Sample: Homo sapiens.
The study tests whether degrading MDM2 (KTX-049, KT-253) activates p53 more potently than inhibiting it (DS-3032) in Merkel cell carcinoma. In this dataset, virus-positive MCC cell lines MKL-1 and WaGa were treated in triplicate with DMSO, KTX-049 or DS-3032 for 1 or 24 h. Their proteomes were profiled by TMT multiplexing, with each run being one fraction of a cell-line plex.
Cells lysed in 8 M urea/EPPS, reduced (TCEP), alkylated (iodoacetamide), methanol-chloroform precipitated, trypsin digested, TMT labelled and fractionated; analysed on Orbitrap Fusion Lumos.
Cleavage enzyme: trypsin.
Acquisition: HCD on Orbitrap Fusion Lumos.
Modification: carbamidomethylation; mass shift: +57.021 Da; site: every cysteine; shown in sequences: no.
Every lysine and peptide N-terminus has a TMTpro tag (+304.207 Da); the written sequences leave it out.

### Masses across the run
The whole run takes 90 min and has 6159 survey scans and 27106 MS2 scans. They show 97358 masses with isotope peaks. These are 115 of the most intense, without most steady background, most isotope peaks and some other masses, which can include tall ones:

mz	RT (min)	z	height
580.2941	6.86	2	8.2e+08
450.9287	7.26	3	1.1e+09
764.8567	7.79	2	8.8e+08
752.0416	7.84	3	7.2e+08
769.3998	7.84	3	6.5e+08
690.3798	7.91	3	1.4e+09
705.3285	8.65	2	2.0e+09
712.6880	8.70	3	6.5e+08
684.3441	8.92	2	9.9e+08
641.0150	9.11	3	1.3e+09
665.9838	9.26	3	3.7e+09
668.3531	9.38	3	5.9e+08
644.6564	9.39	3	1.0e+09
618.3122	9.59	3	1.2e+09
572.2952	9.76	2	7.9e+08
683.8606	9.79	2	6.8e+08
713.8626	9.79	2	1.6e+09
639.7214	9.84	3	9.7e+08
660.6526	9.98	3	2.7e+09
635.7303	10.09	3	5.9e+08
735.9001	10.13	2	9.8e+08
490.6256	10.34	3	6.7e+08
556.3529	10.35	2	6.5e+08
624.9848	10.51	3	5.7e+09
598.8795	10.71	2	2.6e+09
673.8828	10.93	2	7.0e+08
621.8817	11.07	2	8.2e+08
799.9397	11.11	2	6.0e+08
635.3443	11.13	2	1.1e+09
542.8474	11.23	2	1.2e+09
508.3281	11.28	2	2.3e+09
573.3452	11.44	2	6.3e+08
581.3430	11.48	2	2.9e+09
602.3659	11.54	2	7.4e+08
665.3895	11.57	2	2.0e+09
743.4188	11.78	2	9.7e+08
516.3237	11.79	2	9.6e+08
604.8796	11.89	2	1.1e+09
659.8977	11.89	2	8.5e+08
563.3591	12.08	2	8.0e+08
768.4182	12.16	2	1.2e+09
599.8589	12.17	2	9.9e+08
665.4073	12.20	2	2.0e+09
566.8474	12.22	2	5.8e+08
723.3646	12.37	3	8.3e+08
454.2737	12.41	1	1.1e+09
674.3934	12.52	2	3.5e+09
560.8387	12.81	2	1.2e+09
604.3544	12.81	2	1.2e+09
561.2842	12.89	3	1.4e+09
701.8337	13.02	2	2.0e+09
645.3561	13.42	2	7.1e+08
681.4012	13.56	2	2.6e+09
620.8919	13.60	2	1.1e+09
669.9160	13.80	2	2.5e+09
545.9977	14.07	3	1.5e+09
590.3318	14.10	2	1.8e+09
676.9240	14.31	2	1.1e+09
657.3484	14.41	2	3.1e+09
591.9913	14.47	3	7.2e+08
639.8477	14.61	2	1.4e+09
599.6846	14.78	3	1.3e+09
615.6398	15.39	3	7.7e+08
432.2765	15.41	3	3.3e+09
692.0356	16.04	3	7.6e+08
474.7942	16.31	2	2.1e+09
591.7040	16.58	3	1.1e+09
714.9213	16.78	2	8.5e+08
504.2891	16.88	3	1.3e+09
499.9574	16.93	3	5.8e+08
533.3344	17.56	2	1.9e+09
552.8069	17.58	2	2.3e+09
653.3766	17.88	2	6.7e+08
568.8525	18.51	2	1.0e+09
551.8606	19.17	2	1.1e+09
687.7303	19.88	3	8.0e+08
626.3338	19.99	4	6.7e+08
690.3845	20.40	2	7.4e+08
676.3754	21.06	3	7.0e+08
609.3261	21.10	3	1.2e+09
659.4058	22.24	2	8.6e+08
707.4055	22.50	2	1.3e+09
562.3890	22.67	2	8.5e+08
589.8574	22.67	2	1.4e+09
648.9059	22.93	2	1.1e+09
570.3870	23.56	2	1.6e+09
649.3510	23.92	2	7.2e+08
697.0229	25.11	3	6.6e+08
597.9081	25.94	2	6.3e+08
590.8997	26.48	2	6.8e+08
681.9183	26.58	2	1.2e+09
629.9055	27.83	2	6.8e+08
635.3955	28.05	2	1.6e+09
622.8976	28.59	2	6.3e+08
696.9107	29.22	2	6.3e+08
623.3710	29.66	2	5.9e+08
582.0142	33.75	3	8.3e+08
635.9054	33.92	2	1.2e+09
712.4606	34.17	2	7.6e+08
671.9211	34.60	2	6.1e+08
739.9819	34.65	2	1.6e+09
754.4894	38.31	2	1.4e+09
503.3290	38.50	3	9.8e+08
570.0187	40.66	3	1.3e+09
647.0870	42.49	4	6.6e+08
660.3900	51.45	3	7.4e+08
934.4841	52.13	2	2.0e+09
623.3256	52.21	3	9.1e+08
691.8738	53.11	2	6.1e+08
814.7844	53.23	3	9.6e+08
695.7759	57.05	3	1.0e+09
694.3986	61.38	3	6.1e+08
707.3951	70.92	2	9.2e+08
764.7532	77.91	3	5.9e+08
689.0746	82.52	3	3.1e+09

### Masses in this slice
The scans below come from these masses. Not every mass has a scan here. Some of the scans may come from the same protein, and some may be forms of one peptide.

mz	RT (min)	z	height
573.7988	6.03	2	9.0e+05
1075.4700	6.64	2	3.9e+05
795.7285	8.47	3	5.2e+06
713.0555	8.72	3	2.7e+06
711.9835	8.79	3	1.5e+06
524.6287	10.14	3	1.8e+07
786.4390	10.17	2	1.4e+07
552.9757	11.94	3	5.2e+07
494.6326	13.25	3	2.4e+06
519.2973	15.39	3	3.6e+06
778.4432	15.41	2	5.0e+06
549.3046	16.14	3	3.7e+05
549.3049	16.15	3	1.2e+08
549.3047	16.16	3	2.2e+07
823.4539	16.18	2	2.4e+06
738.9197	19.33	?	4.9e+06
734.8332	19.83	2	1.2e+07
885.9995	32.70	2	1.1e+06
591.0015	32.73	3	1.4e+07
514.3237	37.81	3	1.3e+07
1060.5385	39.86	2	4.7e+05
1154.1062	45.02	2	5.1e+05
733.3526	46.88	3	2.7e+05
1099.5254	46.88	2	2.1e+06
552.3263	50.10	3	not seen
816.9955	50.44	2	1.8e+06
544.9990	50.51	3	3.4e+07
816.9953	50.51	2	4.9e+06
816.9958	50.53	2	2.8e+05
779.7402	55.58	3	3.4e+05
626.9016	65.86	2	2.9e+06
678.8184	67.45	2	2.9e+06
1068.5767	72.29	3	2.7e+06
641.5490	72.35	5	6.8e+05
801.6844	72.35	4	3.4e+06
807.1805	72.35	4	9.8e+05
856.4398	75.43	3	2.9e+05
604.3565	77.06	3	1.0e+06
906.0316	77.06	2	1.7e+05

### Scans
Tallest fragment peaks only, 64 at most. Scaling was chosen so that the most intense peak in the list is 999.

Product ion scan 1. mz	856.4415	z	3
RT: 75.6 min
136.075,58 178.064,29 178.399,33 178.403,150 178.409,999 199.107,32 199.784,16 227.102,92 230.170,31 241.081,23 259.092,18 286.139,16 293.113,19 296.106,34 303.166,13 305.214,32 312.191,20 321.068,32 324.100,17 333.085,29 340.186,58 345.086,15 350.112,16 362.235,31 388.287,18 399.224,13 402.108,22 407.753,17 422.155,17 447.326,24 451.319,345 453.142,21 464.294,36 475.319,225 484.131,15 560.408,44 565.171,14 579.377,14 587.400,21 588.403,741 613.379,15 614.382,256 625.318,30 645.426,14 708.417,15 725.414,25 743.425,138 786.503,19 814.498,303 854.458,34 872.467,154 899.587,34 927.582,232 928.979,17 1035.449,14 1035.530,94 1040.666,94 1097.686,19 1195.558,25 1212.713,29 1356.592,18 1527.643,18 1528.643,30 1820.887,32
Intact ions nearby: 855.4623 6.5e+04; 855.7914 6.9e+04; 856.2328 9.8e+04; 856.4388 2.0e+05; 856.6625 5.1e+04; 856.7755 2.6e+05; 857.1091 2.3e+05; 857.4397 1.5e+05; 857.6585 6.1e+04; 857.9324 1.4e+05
Proposed peptides:
  GLIPEIIGDCCYEEYK 0.50
  GILPEIIGDCCYEEYK 0.50
Leucine and isoleucine cannot be told apart here.
Assignments (best match): 136.08 immonium Y | 199.11 PE-CO internal | 227.10 PE internal | 241.08 EE-H2O internal | 259.09 EE internal | 286.14 IGD internal | 293.11 YE internal | 296.11 CY-CO internal | 305.21 cleaved tag | 321.07 CC internal | 324.10 CY internal | 333.09 GDC internal | 340.19 IPE internal | 362.24 b1 | 399.22 IIGD internal | 422.16 YEE internal | 447.33 a2 | 451.32 y1 | 453.14 CYE internal | 475.32 b2 | 484.13 CCY internal | 560.41 a3 | 588.40 b3 | 614.38 y2 | 625.32 PEIIGD internal | 725.41 y3-H2O | 743.43 y3 | 786.50 a5 | 814.50 b5 | 854.46 y4-H2O | 872.47 y4 | 899.59 a6 | 927.58 b6 | 1035.53 y5 | 1040.67 b7 | 1097.69 b8 | 1195.56 y6 | 1212.71 b9 | 1527.64 y9 | 1528.64 y9+i

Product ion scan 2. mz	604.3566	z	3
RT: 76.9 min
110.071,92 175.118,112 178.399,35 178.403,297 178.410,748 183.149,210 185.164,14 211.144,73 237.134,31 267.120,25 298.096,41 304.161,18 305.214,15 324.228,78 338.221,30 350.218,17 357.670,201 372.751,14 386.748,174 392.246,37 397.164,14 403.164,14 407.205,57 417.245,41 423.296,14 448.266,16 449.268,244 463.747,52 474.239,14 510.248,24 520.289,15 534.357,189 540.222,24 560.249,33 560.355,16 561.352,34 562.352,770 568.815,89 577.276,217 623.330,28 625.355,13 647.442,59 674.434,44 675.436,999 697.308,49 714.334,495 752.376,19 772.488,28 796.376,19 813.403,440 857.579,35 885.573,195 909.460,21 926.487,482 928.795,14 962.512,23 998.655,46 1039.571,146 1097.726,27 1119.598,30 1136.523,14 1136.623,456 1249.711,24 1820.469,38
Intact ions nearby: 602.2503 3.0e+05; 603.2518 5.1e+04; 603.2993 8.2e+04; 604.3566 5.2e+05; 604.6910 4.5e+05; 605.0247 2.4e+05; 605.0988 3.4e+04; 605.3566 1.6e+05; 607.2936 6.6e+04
Proposed peptides:
  SGILPILVHCLER 0.99
Assignments: 110.07 immonium H | 175.12 y1 | 183.15 LP-CO internal | 211.14 LP internal | 237.13 VH internal | 298.10 HC internal | 304.16 y2 | 305.21 cleaved tag | 324.23 ILP internal | 350.22 LVH internal | 357.67 y5²⁺ | 392.25 b1 | 397.16 VHC internal | 403.16 CLE internal | 407.21 y6²⁺ | 417.25 y3 | 423.30 PILV internal | 449.27 b2 | 463.75 y7²⁺ | 510.25 LVHC internal | 520.29 y8²⁺ | 534.36 a3 | 540.22 HCLE internal | 560.25 y4-NH3 | 560.36 PILVH internal | 562.35 b3 | 568.82 y9²⁺ | 577.28 y4 | 625.36 y10²⁺ | 647.44 a4 | 675.44 b4 | 697.31 y5-NH3 | 714.33 y5 | 772.49 b5 | 796.38 y6-NH3 | 813.40 y6 | 857.58 a6 | 885.57 b6 | 909.46 y7-NH3 | 926.49 y7 | 998.66 b7 | 1039.57 y8 | 1097.73 b8 | 1119.60 y9-NH3 | 1136.62 y9 | 1249.71 y10

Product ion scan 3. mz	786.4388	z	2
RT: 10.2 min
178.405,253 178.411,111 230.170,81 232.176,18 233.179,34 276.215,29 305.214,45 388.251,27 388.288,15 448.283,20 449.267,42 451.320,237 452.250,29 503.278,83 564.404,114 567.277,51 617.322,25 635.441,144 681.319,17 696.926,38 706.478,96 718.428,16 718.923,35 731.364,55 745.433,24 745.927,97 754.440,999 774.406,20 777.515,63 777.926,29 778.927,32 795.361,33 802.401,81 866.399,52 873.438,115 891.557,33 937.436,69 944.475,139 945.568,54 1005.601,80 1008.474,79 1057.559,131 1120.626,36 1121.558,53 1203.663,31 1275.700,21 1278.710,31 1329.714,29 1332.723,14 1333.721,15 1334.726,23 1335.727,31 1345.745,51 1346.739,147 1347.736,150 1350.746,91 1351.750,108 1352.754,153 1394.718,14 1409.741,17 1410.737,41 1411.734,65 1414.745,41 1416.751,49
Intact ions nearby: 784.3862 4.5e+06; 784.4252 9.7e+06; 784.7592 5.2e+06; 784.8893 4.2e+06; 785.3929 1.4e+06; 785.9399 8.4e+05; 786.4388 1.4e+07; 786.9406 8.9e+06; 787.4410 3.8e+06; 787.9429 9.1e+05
Proposed peptides:
  M[Oxidation]DNNAAAIK 0.99
Assignments: 305.21 cleaved tag | 451.32 y1 | 452.25 b1 | 503.28 b2-CH4SO | 564.40 y2 | 567.28 b2 | 617.32 b3-CH4SO | 635.44 y3 | 681.32 b3 | 706.48 y4 | 731.36 b4-CH4SO | 754.44 precursor-CH4SO²⁺ | 777.52 y5 | 777.93 precursor-NH3²⁺ | 795.36 b4 | 802.40 b5-CH4SO | 866.40 b5 | 873.44 b6-CH4SO | 891.56 y6 | 937.44 b6 | 944.48 b7-CH4SO | 1005.60 y7 | 1008.47 b7 | 1057.56 b8-CH4SO | 1120.63 y8 | 1121.56 b8

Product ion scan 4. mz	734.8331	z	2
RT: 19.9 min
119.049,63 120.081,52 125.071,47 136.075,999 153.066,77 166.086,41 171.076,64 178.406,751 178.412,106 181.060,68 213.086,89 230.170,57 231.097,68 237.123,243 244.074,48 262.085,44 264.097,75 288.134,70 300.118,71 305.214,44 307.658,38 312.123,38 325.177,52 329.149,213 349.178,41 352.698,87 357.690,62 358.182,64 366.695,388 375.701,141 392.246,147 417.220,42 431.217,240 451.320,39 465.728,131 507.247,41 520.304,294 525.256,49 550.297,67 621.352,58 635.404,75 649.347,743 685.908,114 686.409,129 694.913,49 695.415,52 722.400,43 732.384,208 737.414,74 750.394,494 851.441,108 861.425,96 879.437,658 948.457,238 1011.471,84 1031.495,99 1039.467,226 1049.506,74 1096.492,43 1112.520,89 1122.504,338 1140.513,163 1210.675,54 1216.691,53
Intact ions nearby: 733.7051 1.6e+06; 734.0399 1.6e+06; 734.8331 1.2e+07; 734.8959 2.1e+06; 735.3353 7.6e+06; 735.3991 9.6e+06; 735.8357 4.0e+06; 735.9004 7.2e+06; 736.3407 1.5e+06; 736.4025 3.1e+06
Proposed peptides:
  SQETECTYF 0.99
Assignments: 120.08 immonium F | 136.08 immonium Y | 166.09 y1 | 213.09 ET-H2O internal | 231.10 ET internal | 244.07 CT-H2O internal | 262.09 CT internal | 305.21 cleaved tag | 329.15 y2 | 392.25 b1 | 520.30 b2 | 621.35 a3 | 649.35 b3 | 722.40 a4 | 732.38 b4-H2O | 750.39 b4 | 851.44 a5 | 861.43 b5-H2O | 879.44 b5 | 1011.47 a6 | 1039.47 b6 | 1112.52 a7 | 1122.50 b7-H2O | 1140.51 b7

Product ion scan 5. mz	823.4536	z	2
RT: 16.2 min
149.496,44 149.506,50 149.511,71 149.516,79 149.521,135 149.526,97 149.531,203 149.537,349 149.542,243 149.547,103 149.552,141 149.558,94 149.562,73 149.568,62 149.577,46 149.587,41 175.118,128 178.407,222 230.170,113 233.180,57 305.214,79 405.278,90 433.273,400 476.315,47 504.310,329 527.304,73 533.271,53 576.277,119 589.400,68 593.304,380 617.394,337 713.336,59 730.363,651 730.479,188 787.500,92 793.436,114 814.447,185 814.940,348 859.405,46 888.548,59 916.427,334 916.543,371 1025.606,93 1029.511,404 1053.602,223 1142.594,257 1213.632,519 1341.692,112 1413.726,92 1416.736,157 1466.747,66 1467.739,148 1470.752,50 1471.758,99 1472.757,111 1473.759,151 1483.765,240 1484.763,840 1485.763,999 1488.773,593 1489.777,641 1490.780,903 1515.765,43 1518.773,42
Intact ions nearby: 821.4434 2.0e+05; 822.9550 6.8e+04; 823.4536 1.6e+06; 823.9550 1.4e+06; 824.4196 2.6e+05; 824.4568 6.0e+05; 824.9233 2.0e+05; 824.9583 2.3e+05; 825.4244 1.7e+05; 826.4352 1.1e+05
Proposed peptides:
  QAILGEHPSSFR 0.99
Assignments: 175.12 y1 | 305.21 cleaved tag | 405.28 a1 | 433.27 b1 | 476.32 a2 | 504.31 b2 | 527.30 b7²⁺ | 576.28 y5-NH3 | 589.40 a3 | 593.30 y5 | 617.39 b3 | 713.34 y6-NH3 | 730.36 y6 | 730.48 b4 | 787.50 b5 | 814.45 precursor-H2O²⁺ | 814.94 precursor-NH3²⁺ | 859.41 y7 | 888.55 a6 | 916.43 y8 | 916.54 b6 | 1025.61 a7 | 1029.51 y9 | 1053.60 b7 | 1142.59 y10 | 1213.63 y11

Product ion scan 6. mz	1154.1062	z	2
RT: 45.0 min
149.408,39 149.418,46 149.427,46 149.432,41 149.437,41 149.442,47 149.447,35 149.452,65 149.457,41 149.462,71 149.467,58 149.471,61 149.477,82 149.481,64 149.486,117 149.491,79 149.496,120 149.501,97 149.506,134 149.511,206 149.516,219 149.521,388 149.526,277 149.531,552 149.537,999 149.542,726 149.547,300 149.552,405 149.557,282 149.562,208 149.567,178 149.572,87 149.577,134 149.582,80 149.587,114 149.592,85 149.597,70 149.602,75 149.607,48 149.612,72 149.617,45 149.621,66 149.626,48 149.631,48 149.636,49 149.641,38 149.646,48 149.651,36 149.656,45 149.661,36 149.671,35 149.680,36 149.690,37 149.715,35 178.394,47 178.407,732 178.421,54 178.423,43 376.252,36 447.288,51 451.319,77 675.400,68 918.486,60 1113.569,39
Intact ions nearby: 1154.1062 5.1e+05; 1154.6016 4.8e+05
Proposed peptides: none found

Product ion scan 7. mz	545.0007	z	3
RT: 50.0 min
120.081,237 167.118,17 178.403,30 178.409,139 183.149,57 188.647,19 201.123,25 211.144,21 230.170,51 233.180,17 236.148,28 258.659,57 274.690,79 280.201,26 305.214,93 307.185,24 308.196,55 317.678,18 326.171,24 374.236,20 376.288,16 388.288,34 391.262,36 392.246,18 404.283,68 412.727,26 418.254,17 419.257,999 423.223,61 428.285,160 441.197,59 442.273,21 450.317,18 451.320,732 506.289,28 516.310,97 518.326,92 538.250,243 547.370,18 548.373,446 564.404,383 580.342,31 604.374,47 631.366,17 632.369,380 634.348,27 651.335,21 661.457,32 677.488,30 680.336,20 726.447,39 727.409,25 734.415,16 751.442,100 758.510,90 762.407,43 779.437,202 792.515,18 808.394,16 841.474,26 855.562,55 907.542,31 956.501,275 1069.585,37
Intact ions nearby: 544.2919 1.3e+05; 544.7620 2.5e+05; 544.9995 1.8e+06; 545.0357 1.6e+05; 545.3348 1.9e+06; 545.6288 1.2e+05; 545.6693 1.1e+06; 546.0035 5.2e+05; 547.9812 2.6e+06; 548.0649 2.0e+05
Proposed peptides:
  NPPIDDLIK 0.99
Assignments: 183.15 PI-CO internal | 211.14 PI internal | 305.21 cleaved tag | 308.20 PPI internal | 326.17 PID internal | 391.26 a1 | 419.26 b1 | 423.22 PPID internal | 441.20 PIDD internal | 451.32 y1 | 516.31 b2 | 538.25 PPIDD internal | 564.40 y2 | 651.34 PPIDDL internal | 677.49 y3 | 726.45 b4 | 792.52 y4 | 841.47 b5 | 907.54 y5 | 956.50 b6 | 1069.59 b7

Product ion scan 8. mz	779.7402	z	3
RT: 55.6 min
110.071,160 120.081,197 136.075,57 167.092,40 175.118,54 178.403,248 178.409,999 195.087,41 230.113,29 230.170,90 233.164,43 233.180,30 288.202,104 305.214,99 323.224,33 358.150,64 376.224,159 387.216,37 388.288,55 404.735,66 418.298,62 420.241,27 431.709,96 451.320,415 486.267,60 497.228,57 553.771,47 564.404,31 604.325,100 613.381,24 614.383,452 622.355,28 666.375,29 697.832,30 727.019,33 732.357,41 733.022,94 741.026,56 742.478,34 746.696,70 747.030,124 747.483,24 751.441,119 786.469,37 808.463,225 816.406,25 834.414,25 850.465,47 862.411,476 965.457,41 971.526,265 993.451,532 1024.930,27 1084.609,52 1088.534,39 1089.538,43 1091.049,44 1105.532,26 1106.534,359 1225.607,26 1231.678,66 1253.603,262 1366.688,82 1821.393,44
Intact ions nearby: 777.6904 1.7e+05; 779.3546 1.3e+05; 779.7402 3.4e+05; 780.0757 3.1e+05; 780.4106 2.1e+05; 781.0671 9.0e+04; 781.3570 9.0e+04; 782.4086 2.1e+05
Proposed peptides:
  PSDEEMLFIYGHYK 0.99
Assignments: 110.07 immonium H | 120.08 immonium F | 136.08 immonium Y | 167.09 GH-CO internal | 195.09 GH internal | 305.21 cleaved tag | 358.15 YGH internal | 376.22 y3²⁺ | 404.74 y4²⁺ | 451.32 y1 | 486.27 y5²⁺ | 604.33 b3 | 614.38 y2 | 751.44 y3 | 808.46 y4 | 834.41 a5 | 862.41 b5 | 965.46 a6 | 971.53 y5 | 993.45 b6 | 1084.61 y6 | 1088.53 b7-H2O | 1089.54 b7-H2O+i | 1106.53 b7 | 1225.61 a8 | 1231.68 y7 | 1253.60 b8 | 1366.69 b9

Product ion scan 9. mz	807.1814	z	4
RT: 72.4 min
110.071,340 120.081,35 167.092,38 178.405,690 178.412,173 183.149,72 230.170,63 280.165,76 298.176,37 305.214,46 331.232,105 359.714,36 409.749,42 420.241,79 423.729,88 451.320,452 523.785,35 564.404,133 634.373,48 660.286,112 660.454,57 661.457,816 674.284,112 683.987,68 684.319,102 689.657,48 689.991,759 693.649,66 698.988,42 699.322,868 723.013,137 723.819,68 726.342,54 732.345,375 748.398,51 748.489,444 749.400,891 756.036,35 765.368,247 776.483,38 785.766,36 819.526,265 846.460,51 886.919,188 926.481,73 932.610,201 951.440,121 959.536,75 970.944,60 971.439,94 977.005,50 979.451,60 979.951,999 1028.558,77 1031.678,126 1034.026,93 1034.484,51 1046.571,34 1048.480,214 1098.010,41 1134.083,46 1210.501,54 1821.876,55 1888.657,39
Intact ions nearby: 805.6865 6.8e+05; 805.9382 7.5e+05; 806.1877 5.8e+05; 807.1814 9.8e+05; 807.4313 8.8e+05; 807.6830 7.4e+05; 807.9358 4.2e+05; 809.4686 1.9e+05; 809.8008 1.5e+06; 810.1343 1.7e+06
Proposed peptides:
  DITDPLSLNTCTDEGHVVLASPLK and a sodium ion in place of a proton (+21.982 Da), position not fixed by the fragments 0.90
Assignments: 110.07 immonium H | 280.17 PLS-H2O internal | 298.18 PLS internal | 305.21 cleaved tag | 331.23 y3²⁺ | 420.24 b1 | 451.32 y1 | 564.40 y2 | 634.37 b3 | 661.46 y3 | 748.49 y4 | 749.40 b4 | 819.53 y5 | 846.46 b5 | 926.48 y14²⁺ | 932.61 y6 | 959.54 b6 | 977.01 y15²⁺ | 1028.56 b7-H2O | 1031.68 y7 | 1034.03 y16²⁺ | 1046.57 b7 | 1048.48 b16²⁺ | 1098.01 b17²⁺ | 1134.08 y18²⁺

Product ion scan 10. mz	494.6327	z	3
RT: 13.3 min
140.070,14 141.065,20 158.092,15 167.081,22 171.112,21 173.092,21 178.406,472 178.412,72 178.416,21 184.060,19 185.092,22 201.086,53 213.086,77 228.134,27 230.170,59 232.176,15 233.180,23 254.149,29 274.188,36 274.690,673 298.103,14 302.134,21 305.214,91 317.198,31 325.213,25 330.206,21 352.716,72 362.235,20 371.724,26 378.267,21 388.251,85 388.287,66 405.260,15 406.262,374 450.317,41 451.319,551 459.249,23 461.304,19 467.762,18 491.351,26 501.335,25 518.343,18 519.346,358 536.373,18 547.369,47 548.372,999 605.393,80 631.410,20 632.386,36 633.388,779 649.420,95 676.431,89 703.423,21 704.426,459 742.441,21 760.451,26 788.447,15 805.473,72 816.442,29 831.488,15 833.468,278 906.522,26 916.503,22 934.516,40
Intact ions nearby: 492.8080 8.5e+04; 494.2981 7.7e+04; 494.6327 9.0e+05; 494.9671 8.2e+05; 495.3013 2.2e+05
Proposed peptides:
  TLNAETPK 0.99
Assignments: 173.09 AE-CO internal | 201.09 AE internal | 228.13 LN internal | 274.69 y2²⁺ | 302.13 AET internal | 305.21 cleaved tag | 325.21 y3²⁺ | 378.27 a1 | 406.26 b1 | 451.32 y1 | 491.35 a2 | 501.34 b2-H2O | 519.35 b2 | 548.37 y2 | 605.39 a3 | 631.41 y3-H2O | 633.39 b3 | 649.42 y3 | 676.43 a4 | 704.43 b4 | 760.45 y4-H2O | 805.47 a5 | 816.44 b5-NH3 | 831.49 y5-H2O | 833.47 b5 | 906.52 a6 | 916.50 b6-H2O | 934.52 b6

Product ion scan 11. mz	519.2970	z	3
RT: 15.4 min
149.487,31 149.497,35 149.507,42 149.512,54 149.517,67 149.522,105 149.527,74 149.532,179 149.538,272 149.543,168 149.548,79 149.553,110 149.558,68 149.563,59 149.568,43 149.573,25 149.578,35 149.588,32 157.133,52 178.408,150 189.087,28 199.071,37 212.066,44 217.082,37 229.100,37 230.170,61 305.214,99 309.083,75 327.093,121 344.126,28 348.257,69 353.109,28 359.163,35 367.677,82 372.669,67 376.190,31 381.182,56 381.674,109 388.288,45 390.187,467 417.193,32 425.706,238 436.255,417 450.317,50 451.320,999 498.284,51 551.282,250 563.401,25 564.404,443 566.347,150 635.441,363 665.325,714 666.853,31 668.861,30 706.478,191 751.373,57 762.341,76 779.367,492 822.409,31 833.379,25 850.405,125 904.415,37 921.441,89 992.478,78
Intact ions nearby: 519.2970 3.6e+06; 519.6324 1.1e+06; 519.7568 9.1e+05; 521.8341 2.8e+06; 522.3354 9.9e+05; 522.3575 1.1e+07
Against scan 3, this peptide measures about 15.99 Da lighter. The peaks in common include scan 3's y1, y2, y3 and y4. Moved by the same mass: that scan's b1 to 436.26, b2 to 551.28, b3 to 665.33, b4 to 779.37, b5 to 850.41.
Proposed peptides:
  MDNNAAAIK 0.99
Assignments: 305.21 cleaved tag | 436.26 b1 | 451.32 y1 | 551.28 b2 | 564.40 y2 | 635.44 y3 | 665.33 b3 | 706.48 y4 | 751.37 a4 | 762.34 b4-NH3 | 779.37 b4 | 822.41 a5 | 833.38 b5-NH3 | 850.41 b5 | 904.42 b6-NH3 | 921.44 b6 | 992.48 b7

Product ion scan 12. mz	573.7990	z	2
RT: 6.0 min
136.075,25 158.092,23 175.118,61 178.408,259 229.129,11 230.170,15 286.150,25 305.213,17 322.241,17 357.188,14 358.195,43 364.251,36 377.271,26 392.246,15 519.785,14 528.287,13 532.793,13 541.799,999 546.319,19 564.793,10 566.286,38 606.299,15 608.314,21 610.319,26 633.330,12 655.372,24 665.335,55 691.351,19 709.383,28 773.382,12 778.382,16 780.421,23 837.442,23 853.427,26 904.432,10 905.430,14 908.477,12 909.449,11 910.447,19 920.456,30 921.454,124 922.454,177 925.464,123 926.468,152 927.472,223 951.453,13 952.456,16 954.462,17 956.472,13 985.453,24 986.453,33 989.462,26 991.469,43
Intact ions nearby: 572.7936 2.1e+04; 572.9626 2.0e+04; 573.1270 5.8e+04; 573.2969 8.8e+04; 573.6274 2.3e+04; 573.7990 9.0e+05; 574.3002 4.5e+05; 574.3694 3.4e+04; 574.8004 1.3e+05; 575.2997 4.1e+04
Proposed peptides:
  SM[Oxidation]AYAGAR 0.85
  none of these 0.15
Assignments: 136.08 immonium Y | 158.09 y1-NH3 | 175.12 y1 | 229.13 y2-NH3 | 286.15 y3-NH3 | 305.21 cleaved tag | 357.19 y4-NH3 | 364.25 a1 | 392.25 b1 | 541.80 precursor-CH4SO²⁺ | 546.32 b3-CH4SO | 564.79 precursor-H2O²⁺ | 608.31 y6 | 610.32 b3 | 691.35 y7-CH4SO | 709.38 b4-CH4SO | 773.38 b4 | 780.42 b5-CH4SO | 837.44 b6-CH4SO | 908.48 b7-CH4SO | 954.46 b7-H2O

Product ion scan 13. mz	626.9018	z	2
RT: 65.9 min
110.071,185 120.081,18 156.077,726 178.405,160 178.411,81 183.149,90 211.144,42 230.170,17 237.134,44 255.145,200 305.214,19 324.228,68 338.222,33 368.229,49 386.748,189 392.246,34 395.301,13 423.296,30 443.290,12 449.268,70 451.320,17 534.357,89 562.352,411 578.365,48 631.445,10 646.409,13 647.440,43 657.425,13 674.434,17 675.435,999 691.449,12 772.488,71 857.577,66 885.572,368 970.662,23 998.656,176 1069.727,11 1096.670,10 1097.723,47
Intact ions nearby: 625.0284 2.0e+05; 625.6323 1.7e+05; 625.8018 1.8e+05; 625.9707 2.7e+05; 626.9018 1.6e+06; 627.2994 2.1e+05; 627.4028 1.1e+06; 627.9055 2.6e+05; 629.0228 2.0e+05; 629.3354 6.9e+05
Relative to scan 2, this peptide measures about 558.26 Da lighter. Recurring here: scan 2's b1, b2, b3, b4, b5, b6, b7 and b8. Shifted by that mass: scan 2's y5 to 156.08 (y1 here), y6 to 255.15 (y2 here), y7 to 368.23 (y3 here), y9 to 578.37 (y5 here), y10 to 691.45 (y6 here).
Proposed peptides:
  SGILPILVH 0.99
Assignments: 110.07 immonium H | 156.08 y1 | 183.15 LP-CO internal | 211.14 LP internal | 237.13 y2-H2O | 255.15 y2 | 305.21 cleaved tag | 324.23 ILP internal | 368.23 y3 | 392.25 b1 | 423.30 PILV internal | 449.27 b2 | 534.36 a3 | 562.35 b3 | 578.37 y5 | 647.44 a4 | 657.43 b4-H2O | 675.44 b4 | 691.45 y6 | 772.49 b5 | 857.58 a6 | 885.57 b6 | 970.66 a7 | 998.66 b7 | 1069.73 a8 | 1097.72 b8

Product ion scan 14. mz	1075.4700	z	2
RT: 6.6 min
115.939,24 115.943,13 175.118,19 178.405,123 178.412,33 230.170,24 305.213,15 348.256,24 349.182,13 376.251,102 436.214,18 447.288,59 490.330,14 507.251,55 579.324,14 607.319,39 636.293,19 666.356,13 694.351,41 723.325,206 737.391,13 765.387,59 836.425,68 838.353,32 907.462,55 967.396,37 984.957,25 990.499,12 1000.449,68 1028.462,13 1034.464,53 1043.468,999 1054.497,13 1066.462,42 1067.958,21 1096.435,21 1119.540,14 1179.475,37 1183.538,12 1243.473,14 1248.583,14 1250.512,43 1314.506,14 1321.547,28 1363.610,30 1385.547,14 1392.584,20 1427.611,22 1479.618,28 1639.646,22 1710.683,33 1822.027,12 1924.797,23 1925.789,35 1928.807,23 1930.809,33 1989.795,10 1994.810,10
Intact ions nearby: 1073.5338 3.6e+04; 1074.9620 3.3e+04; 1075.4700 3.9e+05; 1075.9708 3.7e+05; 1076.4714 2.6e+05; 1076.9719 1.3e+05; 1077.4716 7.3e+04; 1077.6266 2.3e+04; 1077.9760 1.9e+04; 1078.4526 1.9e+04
Proposed peptides:
  AACSAAAM[Oxidation]EEDSEASSSR 0.99
Assignments: 175.12 y1 | 305.21 cleaved tag | 348.26 a1 | 349.18 y3 | 376.25 b1 | 436.21 y4 | 447.29 b2 | 507.25 y5 | 579.32 a3 | 607.32 b3 | 636.29 y6 | 666.36 a4 | 694.35 b4 | 723.33 y7 | 737.39 a5 | 765.39 b5 | 836.43 b6 | 838.35 y8 | 907.46 b7 | 967.40 y9 | 990.50 b8-CH4SO | 1043.47 precursor-CH4SO²⁺ | 1054.50 b8 | 1066.46 precursor-H2O²⁺ | 1096.44 y10 | 1119.54 b9-CH4SO | 1179.48 y11-CH4SO | 1183.54 b9 | 1243.47 y11 | 1248.58 b10-CH4SO | 1250.51 y12-CH4SO | 1314.51 y12 | 1321.55 y13-CH4SO | 1363.61 b11-CH4SO | 1385.55 y13 | 1392.58 y14-CH4SO | 1427.61 b11 | 1479.62 y15-CH4SO | 1639.65 y16-CH4SO | 1710.68 y17-CH4SO

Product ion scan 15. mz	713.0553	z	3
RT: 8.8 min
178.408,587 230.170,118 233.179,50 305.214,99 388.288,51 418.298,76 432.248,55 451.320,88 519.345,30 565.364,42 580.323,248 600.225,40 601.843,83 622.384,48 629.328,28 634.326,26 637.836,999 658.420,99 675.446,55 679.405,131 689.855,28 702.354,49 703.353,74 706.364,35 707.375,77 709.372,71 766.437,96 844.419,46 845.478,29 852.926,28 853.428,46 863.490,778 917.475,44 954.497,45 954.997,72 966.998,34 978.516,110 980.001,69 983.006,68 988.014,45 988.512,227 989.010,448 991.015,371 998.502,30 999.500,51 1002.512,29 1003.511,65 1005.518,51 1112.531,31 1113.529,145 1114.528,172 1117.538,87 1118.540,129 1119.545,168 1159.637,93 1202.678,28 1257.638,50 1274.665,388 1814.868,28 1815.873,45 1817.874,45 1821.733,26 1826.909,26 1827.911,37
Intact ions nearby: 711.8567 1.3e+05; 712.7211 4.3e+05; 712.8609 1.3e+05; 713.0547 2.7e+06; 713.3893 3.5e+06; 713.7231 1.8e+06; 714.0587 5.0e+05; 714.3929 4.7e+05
Proposed peptides:
  ITRPGNTDDPSGGNK 0.99
Assignments: 305.21 cleaved tag | 418.30 b1 | 432.25 y6²⁺ | 451.32 y1 | 519.35 b2 | 565.36 y2 | 580.32 b8²⁺ | 600.23 PGNTDD internal | 622.38 y3 | 629.33 b9-NH3²⁺ | 637.84 b9²⁺ | 658.42 b3-NH3 | 675.45 b3 | 679.41 y4 | 707.38 precursor-NH3³⁺ | 766.44 y5 | 845.48 y6-H2O | 863.49 y6 | 978.52 y7 | 1159.64 b8 | 1257.64 b9-NH3 | 1274.67 b9

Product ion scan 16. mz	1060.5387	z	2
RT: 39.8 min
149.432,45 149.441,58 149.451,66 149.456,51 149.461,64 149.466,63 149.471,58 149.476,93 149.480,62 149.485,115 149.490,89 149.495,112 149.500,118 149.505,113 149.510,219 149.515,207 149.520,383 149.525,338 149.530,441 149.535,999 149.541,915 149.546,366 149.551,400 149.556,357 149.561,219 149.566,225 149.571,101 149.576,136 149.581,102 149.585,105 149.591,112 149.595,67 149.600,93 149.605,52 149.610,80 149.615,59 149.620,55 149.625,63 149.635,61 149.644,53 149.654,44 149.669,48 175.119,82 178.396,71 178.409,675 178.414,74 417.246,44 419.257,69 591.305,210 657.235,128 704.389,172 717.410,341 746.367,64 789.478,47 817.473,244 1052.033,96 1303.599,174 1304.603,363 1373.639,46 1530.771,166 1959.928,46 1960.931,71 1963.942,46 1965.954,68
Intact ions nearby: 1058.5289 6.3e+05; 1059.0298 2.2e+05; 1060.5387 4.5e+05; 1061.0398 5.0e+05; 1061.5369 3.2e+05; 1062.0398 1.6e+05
Proposed peptides:
  NGDLLPTTEEAEELER 0.90
Assignments: 175.12 y1 | 417.25 y3 | 419.26 b1 | 591.31 b3 | 704.39 b4 | 746.37 y6 | 789.48 a5 | 817.47 b5 | 1052.03 precursor-NH3²⁺ | 1303.60 y11

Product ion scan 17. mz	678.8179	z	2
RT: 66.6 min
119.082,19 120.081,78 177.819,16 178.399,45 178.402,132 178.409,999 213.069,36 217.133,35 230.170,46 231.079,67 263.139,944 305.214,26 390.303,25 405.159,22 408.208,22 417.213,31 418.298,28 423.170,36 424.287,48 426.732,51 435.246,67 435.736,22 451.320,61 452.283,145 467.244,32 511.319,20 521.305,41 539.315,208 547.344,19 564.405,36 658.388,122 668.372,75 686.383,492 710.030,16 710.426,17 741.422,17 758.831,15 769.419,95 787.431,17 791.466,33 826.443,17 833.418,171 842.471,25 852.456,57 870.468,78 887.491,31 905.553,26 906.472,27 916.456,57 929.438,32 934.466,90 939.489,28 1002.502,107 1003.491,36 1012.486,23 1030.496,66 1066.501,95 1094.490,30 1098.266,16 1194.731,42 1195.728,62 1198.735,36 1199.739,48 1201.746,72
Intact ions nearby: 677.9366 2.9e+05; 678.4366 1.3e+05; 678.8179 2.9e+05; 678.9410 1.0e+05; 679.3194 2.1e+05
Proposed peptides:
  FSFM[Oxidation]TCPF 0.99
Assignments: 120.08 immonium F | 263.14 y2 | 305.21 cleaved tag | 405.16 y3-H2O | 423.17 y3 | 424.29 a1 | 452.28 b1 | 511.32 a2 | 521.31 b2-H2O | 539.32 b2 | 658.39 a3 | 668.37 b3-H2O | 686.38 b3 | 769.42 b4-CH4SO | 833.42 b4 | 870.47 b5-CH4SO | 906.47 a5 | 916.46 b5-H2O | 934.47 b5 | 1030.50 b6-CH4SO | 1066.50 a6 | 1094.49 b6

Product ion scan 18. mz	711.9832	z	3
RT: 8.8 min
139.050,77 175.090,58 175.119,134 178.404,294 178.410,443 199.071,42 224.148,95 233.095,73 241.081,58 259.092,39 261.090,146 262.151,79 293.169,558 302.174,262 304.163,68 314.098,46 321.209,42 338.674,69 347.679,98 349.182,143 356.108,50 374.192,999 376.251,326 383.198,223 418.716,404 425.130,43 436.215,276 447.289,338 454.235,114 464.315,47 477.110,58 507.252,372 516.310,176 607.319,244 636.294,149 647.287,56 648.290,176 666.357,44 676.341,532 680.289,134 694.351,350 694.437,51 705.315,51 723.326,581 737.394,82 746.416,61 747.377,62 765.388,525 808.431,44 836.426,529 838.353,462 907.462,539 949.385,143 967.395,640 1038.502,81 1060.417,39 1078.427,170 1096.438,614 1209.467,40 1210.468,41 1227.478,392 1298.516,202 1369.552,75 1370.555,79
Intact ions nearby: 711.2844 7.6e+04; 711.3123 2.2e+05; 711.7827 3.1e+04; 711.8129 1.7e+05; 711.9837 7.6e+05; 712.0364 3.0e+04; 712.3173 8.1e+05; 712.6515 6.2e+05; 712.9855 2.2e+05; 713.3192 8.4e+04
Against scan 14, the neutral mass is about 16.00 Da lighter. The peaks in common include scan 14's y3, y4, y5, y6, y7, y8, y9 and y10. Shifted by that mass: scan 14's b8 to 1038.50, y11 to 1227.48, y12 to 1298.52, y13 to 1369.55.
Proposed peptides:
  AACSAAAMEEDSEASSSR 0.99
Assignments: 175.12 y1 | 233.10 ME-CO internal | 241.08 EE-H2O internal | 259.09 EE internal | 261.09 ME internal | 262.15 y2 | 349.18 y3 | 376.25 b1 | 436.22 y4 | 447.29 b2 | 507.25 y5 | 607.32 b3 | 636.29 y6 | 666.36 a4 | 676.34 b4-H2O | 694.35 b4 | 705.32 y7-H2O | 723.33 y7 | 737.39 a5 | 747.38 b5-H2O | 765.39 b5 | 808.43 a6 | 836.43 b6 | 838.35 y8 | 907.46 b7 | 949.39 y9-H2O | 967.40 y9 | 1038.50 b8 | 1078.43 y10-H2O | 1096.44 y10 | 1209.47 y11-H2O | 1210.47 y11-H2O+i | 1227.48 y11 | 1298.52 y12 | 1369.55 y13 | 1370.56 y13+i

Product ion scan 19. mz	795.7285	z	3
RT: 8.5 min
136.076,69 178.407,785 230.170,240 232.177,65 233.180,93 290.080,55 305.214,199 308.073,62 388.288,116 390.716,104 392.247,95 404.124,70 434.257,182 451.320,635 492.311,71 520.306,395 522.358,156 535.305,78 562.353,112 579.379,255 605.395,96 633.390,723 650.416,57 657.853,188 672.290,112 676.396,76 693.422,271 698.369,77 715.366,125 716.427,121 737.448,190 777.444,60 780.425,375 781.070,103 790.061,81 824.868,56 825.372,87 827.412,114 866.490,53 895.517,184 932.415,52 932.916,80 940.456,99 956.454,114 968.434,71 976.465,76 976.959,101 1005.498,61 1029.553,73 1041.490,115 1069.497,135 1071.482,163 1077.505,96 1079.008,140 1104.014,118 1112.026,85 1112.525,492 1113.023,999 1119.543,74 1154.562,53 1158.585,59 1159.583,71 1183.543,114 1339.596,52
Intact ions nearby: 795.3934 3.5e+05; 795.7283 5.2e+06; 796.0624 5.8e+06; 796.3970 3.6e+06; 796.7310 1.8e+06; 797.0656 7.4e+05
Proposed peptides:
  ETYEEDREYESQAK 0.99
Assignments: 136.08 immonium Y | 305.21 cleaved tag | 434.26 b1 | 451.32 y1 | 522.36 y2 | 535.31 b2 | 633.39 y3-NH3 | 650.42 y3 | 657.85 y8²⁺ | 698.37 b3 | 715.37 y9²⁺ | 737.45 y4 | 790.06 precursor-NH3³⁺ | 824.87 b10²⁺ | 825.37 b10²⁺+i | 827.41 b4 | 866.49 y5 | 932.42 b12²⁺ | 932.92 b12²⁺+i | 956.45 b5 | 976.47 y13²⁺ | 976.96 y13²⁺+i | 1029.55 y6 | 1071.48 b6 | 1339.60 b8-NH3

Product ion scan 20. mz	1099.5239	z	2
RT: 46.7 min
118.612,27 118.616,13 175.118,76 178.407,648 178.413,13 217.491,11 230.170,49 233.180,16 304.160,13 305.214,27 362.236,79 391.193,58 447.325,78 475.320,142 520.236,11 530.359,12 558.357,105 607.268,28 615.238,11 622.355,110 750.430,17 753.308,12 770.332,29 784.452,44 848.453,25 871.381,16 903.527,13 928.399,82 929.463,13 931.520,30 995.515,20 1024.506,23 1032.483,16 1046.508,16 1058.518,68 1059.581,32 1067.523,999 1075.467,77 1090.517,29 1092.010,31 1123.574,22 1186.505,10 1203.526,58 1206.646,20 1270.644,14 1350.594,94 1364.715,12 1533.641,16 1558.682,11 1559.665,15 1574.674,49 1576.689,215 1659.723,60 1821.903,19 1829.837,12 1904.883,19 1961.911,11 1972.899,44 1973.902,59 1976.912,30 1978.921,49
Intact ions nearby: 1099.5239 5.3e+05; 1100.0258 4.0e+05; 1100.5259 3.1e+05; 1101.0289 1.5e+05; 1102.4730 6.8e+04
Proposed peptides:
  GLM[Oxidation]PEFQFGTYSESER 0.99
Assignments: 175.12 y1 | 304.16 y2 | 305.21 cleaved tag | 362.24 b1 | 391.19 y3 | 447.33 a2 | 475.32 b2 | 520.24 y4 | 558.36 b3-CH4SO | 607.27 y5 | 622.36 b3 | 753.31 y6-NH3 | 770.33 y6 | 784.45 b5-CH4SO | 848.45 b5 | 871.38 y7 | 928.40 y8 | 931.52 b6-CH4SO | 995.52 b6 | 1059.58 b7-CH4SO | 1067.52 precursor-CH4SO²⁺ | 1075.47 y9 | 1090.52 precursor-H2O²⁺ | 1123.57 b7 | 1186.51 y10-NH3 | 1203.53 y10 | 1206.65 b8-CH4SO | 1270.64 b8 | 1350.59 y11 | 1364.72 b10-CH4SO | 1558.68 y13-H2O | 1559.67 y13-NH3 | 1576.69 y13 | 1659.72 y14-CH4SO

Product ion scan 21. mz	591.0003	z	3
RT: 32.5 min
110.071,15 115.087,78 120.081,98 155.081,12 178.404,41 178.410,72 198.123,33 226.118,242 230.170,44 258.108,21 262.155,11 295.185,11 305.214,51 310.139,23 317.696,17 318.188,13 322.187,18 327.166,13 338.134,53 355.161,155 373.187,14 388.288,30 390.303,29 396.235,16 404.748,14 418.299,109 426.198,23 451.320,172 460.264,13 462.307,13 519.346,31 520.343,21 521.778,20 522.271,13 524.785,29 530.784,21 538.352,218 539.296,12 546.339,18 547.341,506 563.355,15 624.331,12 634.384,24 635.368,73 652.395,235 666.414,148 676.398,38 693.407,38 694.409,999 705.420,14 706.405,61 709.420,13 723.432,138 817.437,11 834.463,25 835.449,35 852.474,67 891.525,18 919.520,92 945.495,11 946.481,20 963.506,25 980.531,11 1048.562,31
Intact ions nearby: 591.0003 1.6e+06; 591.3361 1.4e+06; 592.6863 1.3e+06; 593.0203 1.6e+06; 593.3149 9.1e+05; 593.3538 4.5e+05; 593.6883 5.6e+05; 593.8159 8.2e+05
Proposed peptides:
  LEFPQEANSK 0.99
Assignments: 120.08 immonium F | 198.12 PQ-CO internal | 226.12 PQ internal | 258.11 QE internal | 305.21 cleaved tag | 317.70 y3-H2O²⁺ | 318.19 y3-NH3²⁺ | 355.16 PQE internal | 373.19 FPQ internal | 390.30 a1 | 418.30 b1 | 426.20 PQEA internal | 451.32 y1 | 519.35 a2 | 520.34 y2-H2O | 530.78 y7-NH3²⁺ | 538.35 y2 | 539.30 y7²⁺ | 547.34 b2 | 634.38 y3-H2O | 635.37 y3-NH3 | 652.40 y3 | 666.41 a3 | 676.40 b3-H2O | 694.41 b3 | 705.42 y4-H2O | 706.41 y4-NH3 | 723.43 y4 | 834.46 y5-H2O | 835.45 y5-NH3 | 852.47 y5 | 891.53 a5 | 919.52 b5 | 963.51 y6-NH3 | 980.53 y6 | 1048.56 b6

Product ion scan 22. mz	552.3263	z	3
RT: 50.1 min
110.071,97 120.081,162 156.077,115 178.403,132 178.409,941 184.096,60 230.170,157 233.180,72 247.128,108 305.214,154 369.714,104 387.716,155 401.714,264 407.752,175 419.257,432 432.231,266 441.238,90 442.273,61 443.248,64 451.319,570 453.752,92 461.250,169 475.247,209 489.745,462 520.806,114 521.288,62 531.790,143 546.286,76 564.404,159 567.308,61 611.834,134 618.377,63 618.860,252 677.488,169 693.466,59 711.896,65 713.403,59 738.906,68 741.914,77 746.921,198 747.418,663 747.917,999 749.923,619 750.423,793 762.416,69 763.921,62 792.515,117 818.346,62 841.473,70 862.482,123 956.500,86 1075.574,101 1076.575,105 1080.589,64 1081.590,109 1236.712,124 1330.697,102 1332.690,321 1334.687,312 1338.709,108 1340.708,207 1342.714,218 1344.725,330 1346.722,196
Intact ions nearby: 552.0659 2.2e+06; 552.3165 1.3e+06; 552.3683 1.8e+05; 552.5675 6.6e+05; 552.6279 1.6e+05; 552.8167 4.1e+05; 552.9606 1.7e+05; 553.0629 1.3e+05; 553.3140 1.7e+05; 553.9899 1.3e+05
Relative to scan 7, the neutral mass is about 21.98 Da heavier. The peaks in common include that scan's b1, b5, y1, y2 and y3.
Proposed peptides:
  NPPIDDLIK with a sodium ion in place of a proton (+21.982 Da); the site is not settled 0.90
Assignments: 305.21 cleaved tag | 407.75 y4²⁺ | 419.26 b1 | 451.32 y1 | 564.40 y2 | 618.86 y8²⁺ | 677.49 y3 | 841.47 b5 | 1236.71 y8

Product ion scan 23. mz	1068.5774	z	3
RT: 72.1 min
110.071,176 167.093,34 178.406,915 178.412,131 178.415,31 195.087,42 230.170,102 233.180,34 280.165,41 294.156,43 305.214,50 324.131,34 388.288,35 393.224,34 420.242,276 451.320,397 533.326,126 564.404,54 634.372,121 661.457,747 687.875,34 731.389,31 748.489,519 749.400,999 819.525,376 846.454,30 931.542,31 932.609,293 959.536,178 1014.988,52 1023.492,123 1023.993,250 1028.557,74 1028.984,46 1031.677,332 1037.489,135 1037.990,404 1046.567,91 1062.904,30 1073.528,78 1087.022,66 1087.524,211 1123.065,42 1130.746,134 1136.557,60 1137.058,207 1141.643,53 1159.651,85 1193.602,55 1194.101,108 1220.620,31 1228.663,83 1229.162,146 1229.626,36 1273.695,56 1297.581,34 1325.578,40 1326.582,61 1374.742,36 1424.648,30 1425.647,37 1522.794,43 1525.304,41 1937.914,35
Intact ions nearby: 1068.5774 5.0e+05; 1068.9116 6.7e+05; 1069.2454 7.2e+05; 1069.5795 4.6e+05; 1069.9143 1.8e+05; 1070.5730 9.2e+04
Against scan 9, this peptide measures about 21.99 Da lighter. The peaks in common include scan 9's b7, y1, y2, y3, y4, y5, y6 and y7. Moved by the same mass, divided by the ion's charge: that scan's b16²⁺ to 1037.49, b17²⁺ to 1087.02.
Proposed peptides:
  DITDPLSLNTCTDEGHVVLASPLK 0.99
Assignments: 110.07 immonium H | 167.09 GH-CO internal | 195.09 GH internal | 294.16 GHV internal | 305.21 cleaved tag | 324.13 EGH internal | 393.22 GHVV internal | 420.24 b1 | 451.32 y1 | 533.33 b2 | 564.40 y2 | 634.37 b3 | 661.46 y3 | 731.39 b4-H2O | 748.49 y4 | 749.40 b4 | 819.53 y5 | 846.45 b5 | 931.54 a6 | 932.61 y6 | 959.54 b6 | 1028.56 b7-H2O | 1028.98 b16-NH3²⁺ | 1031.68 y7 | 1037.49 b16²⁺ | 1046.57 b7 | 1062.90 precursor-NH3³⁺ | 1087.02 b17²⁺ | 1130.75 y8 | 1136.56 b18²⁺ | 1141.64 b8-H2O | 1159.65 b8 | 1273.70 b9 | 1374.74 b10

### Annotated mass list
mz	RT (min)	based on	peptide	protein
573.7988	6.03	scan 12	SM[Oxidation]AYAGAR	MDH2
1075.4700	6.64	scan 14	AACSAAAM[Oxidation]EEDSEASSSR	UBE3A
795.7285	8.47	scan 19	ETYEEDREYESQAK	HNRNPLL
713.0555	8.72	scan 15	ITRPGNTDDPSGGNK	HNRNPLL
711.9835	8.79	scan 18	AACSAAAMEEDSEASSSR	UBE3A
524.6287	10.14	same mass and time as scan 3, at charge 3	M[Oxidation]DNNAAAIK	UBE3A
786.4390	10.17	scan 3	M[Oxidation]DNNAAAIK	UBE3A
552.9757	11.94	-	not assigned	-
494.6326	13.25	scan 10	TLNAETPK	MEPCE
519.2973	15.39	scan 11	MDNNAAAIK	UBE3A
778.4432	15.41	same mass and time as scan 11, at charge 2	MDNNAAAIK	UBE3A
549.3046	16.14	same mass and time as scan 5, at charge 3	QAILGEHPSSFR	HNRNPLL
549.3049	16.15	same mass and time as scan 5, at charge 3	QAILGEHPSSFR	HNRNPLL
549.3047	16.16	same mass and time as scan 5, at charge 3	QAILGEHPSSFR	HNRNPLL
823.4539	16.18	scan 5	QAILGEHPSSFR	HNRNPLL
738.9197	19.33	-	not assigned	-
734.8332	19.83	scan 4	SQETECTYF	MDH2
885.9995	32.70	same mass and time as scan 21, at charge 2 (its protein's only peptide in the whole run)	LEFPQEANSK	RAB33A (rests on one peptide)
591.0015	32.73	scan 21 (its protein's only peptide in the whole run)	LEFPQEANSK	RAB33A (rests on one peptide)
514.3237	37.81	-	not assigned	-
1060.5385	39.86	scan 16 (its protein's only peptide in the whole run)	NGDLLPTTEEAEELER	INO80D (rests on one peptide)
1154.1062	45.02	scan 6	not assigned	-
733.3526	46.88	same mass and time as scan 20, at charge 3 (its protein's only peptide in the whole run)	GLM[Oxidation]PEFQFGTYSESER	CLPTM1L (rests on one peptide)
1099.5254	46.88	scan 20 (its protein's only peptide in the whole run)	GLM[Oxidation]PEFQFGTYSESER	CLPTM1L (rests on one peptide)
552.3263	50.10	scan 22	NPPIDDLIK with a sodium ion in place of a proton (+21.982 Da) (unlocalised)	KPNA4 (or a close relative)
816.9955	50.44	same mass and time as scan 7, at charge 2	NPPIDDLIK	KPNA4 (or a close relative)
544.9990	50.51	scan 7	NPPIDDLIK	KPNA4 (or a close relative)
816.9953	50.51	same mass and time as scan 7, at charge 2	NPPIDDLIK	KPNA4 (or a close relative)
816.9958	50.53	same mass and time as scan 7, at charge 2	NPPIDDLIK	KPNA4 (or a close relative)
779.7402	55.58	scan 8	PSDEEMLFIYGHYK	DBI
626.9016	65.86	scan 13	SGILPILVH	KPNA4
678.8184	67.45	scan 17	FSFM[Oxidation]TCPF	UBE3A
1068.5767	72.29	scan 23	DITDPLSLNTCTDEGHVVLASPLK	MEPCE
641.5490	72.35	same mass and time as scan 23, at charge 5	DITDPLSLNTCTDEGHVVLASPLK	MEPCE
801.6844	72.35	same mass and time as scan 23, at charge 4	DITDPLSLNTCTDEGHVVLASPLK	MEPCE
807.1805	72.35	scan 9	DITDPLSLNTCTDEGHVVLASPLK with a sodium ion in place of a proton (+21.982 Da); the site is not settled	MEPCE
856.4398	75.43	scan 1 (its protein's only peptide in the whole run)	GLIPEIIGDCCYEEYK (I or L uncertain)	KCND2 (or a close relative) (rests on one peptide)
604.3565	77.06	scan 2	SGILPILVHCLER	KPNA4
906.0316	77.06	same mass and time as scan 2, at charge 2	SGILPILVHCLER	KPNA4

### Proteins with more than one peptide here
- Scans 2, 7, 13 and 22: 3 peptides of Importin subunit alpha-3 (KPNA4, O00629). These scans cover residues 104-125 of its 521 residues. 1 of the peptides could also come from a close relative.
- Scans 3, 11, 14, 17 and 18: 3 peptides of Ubiquitin-protein ligase E3A (UBE3A, Q05086). These scans cover residues 63-71, 196-213 and 475-482 of its 875 residues.
- Scans 4 and 12: 2 peptides of Malate dehydrogenase, mitochondrial (MDH2, P40926). These scans cover residues 250-257 and 280-288 of its 338 residues.
- Scans 5, 15 and 19: 3 peptides of Heterogeneous nuclear ribonucleoprotein L-like (HNRNPLL, Q8WVV9). These scans cover residues 10-23, 153-167 and 276-287 of its 542 residues.
- Scans 9, 10 and 23: 2 peptides of 7SK snRNA methylphosphate capping enzyme (MEPCE, Q7L2J0). These scans cover residues 208-215 and 234-257 of its 689 residues.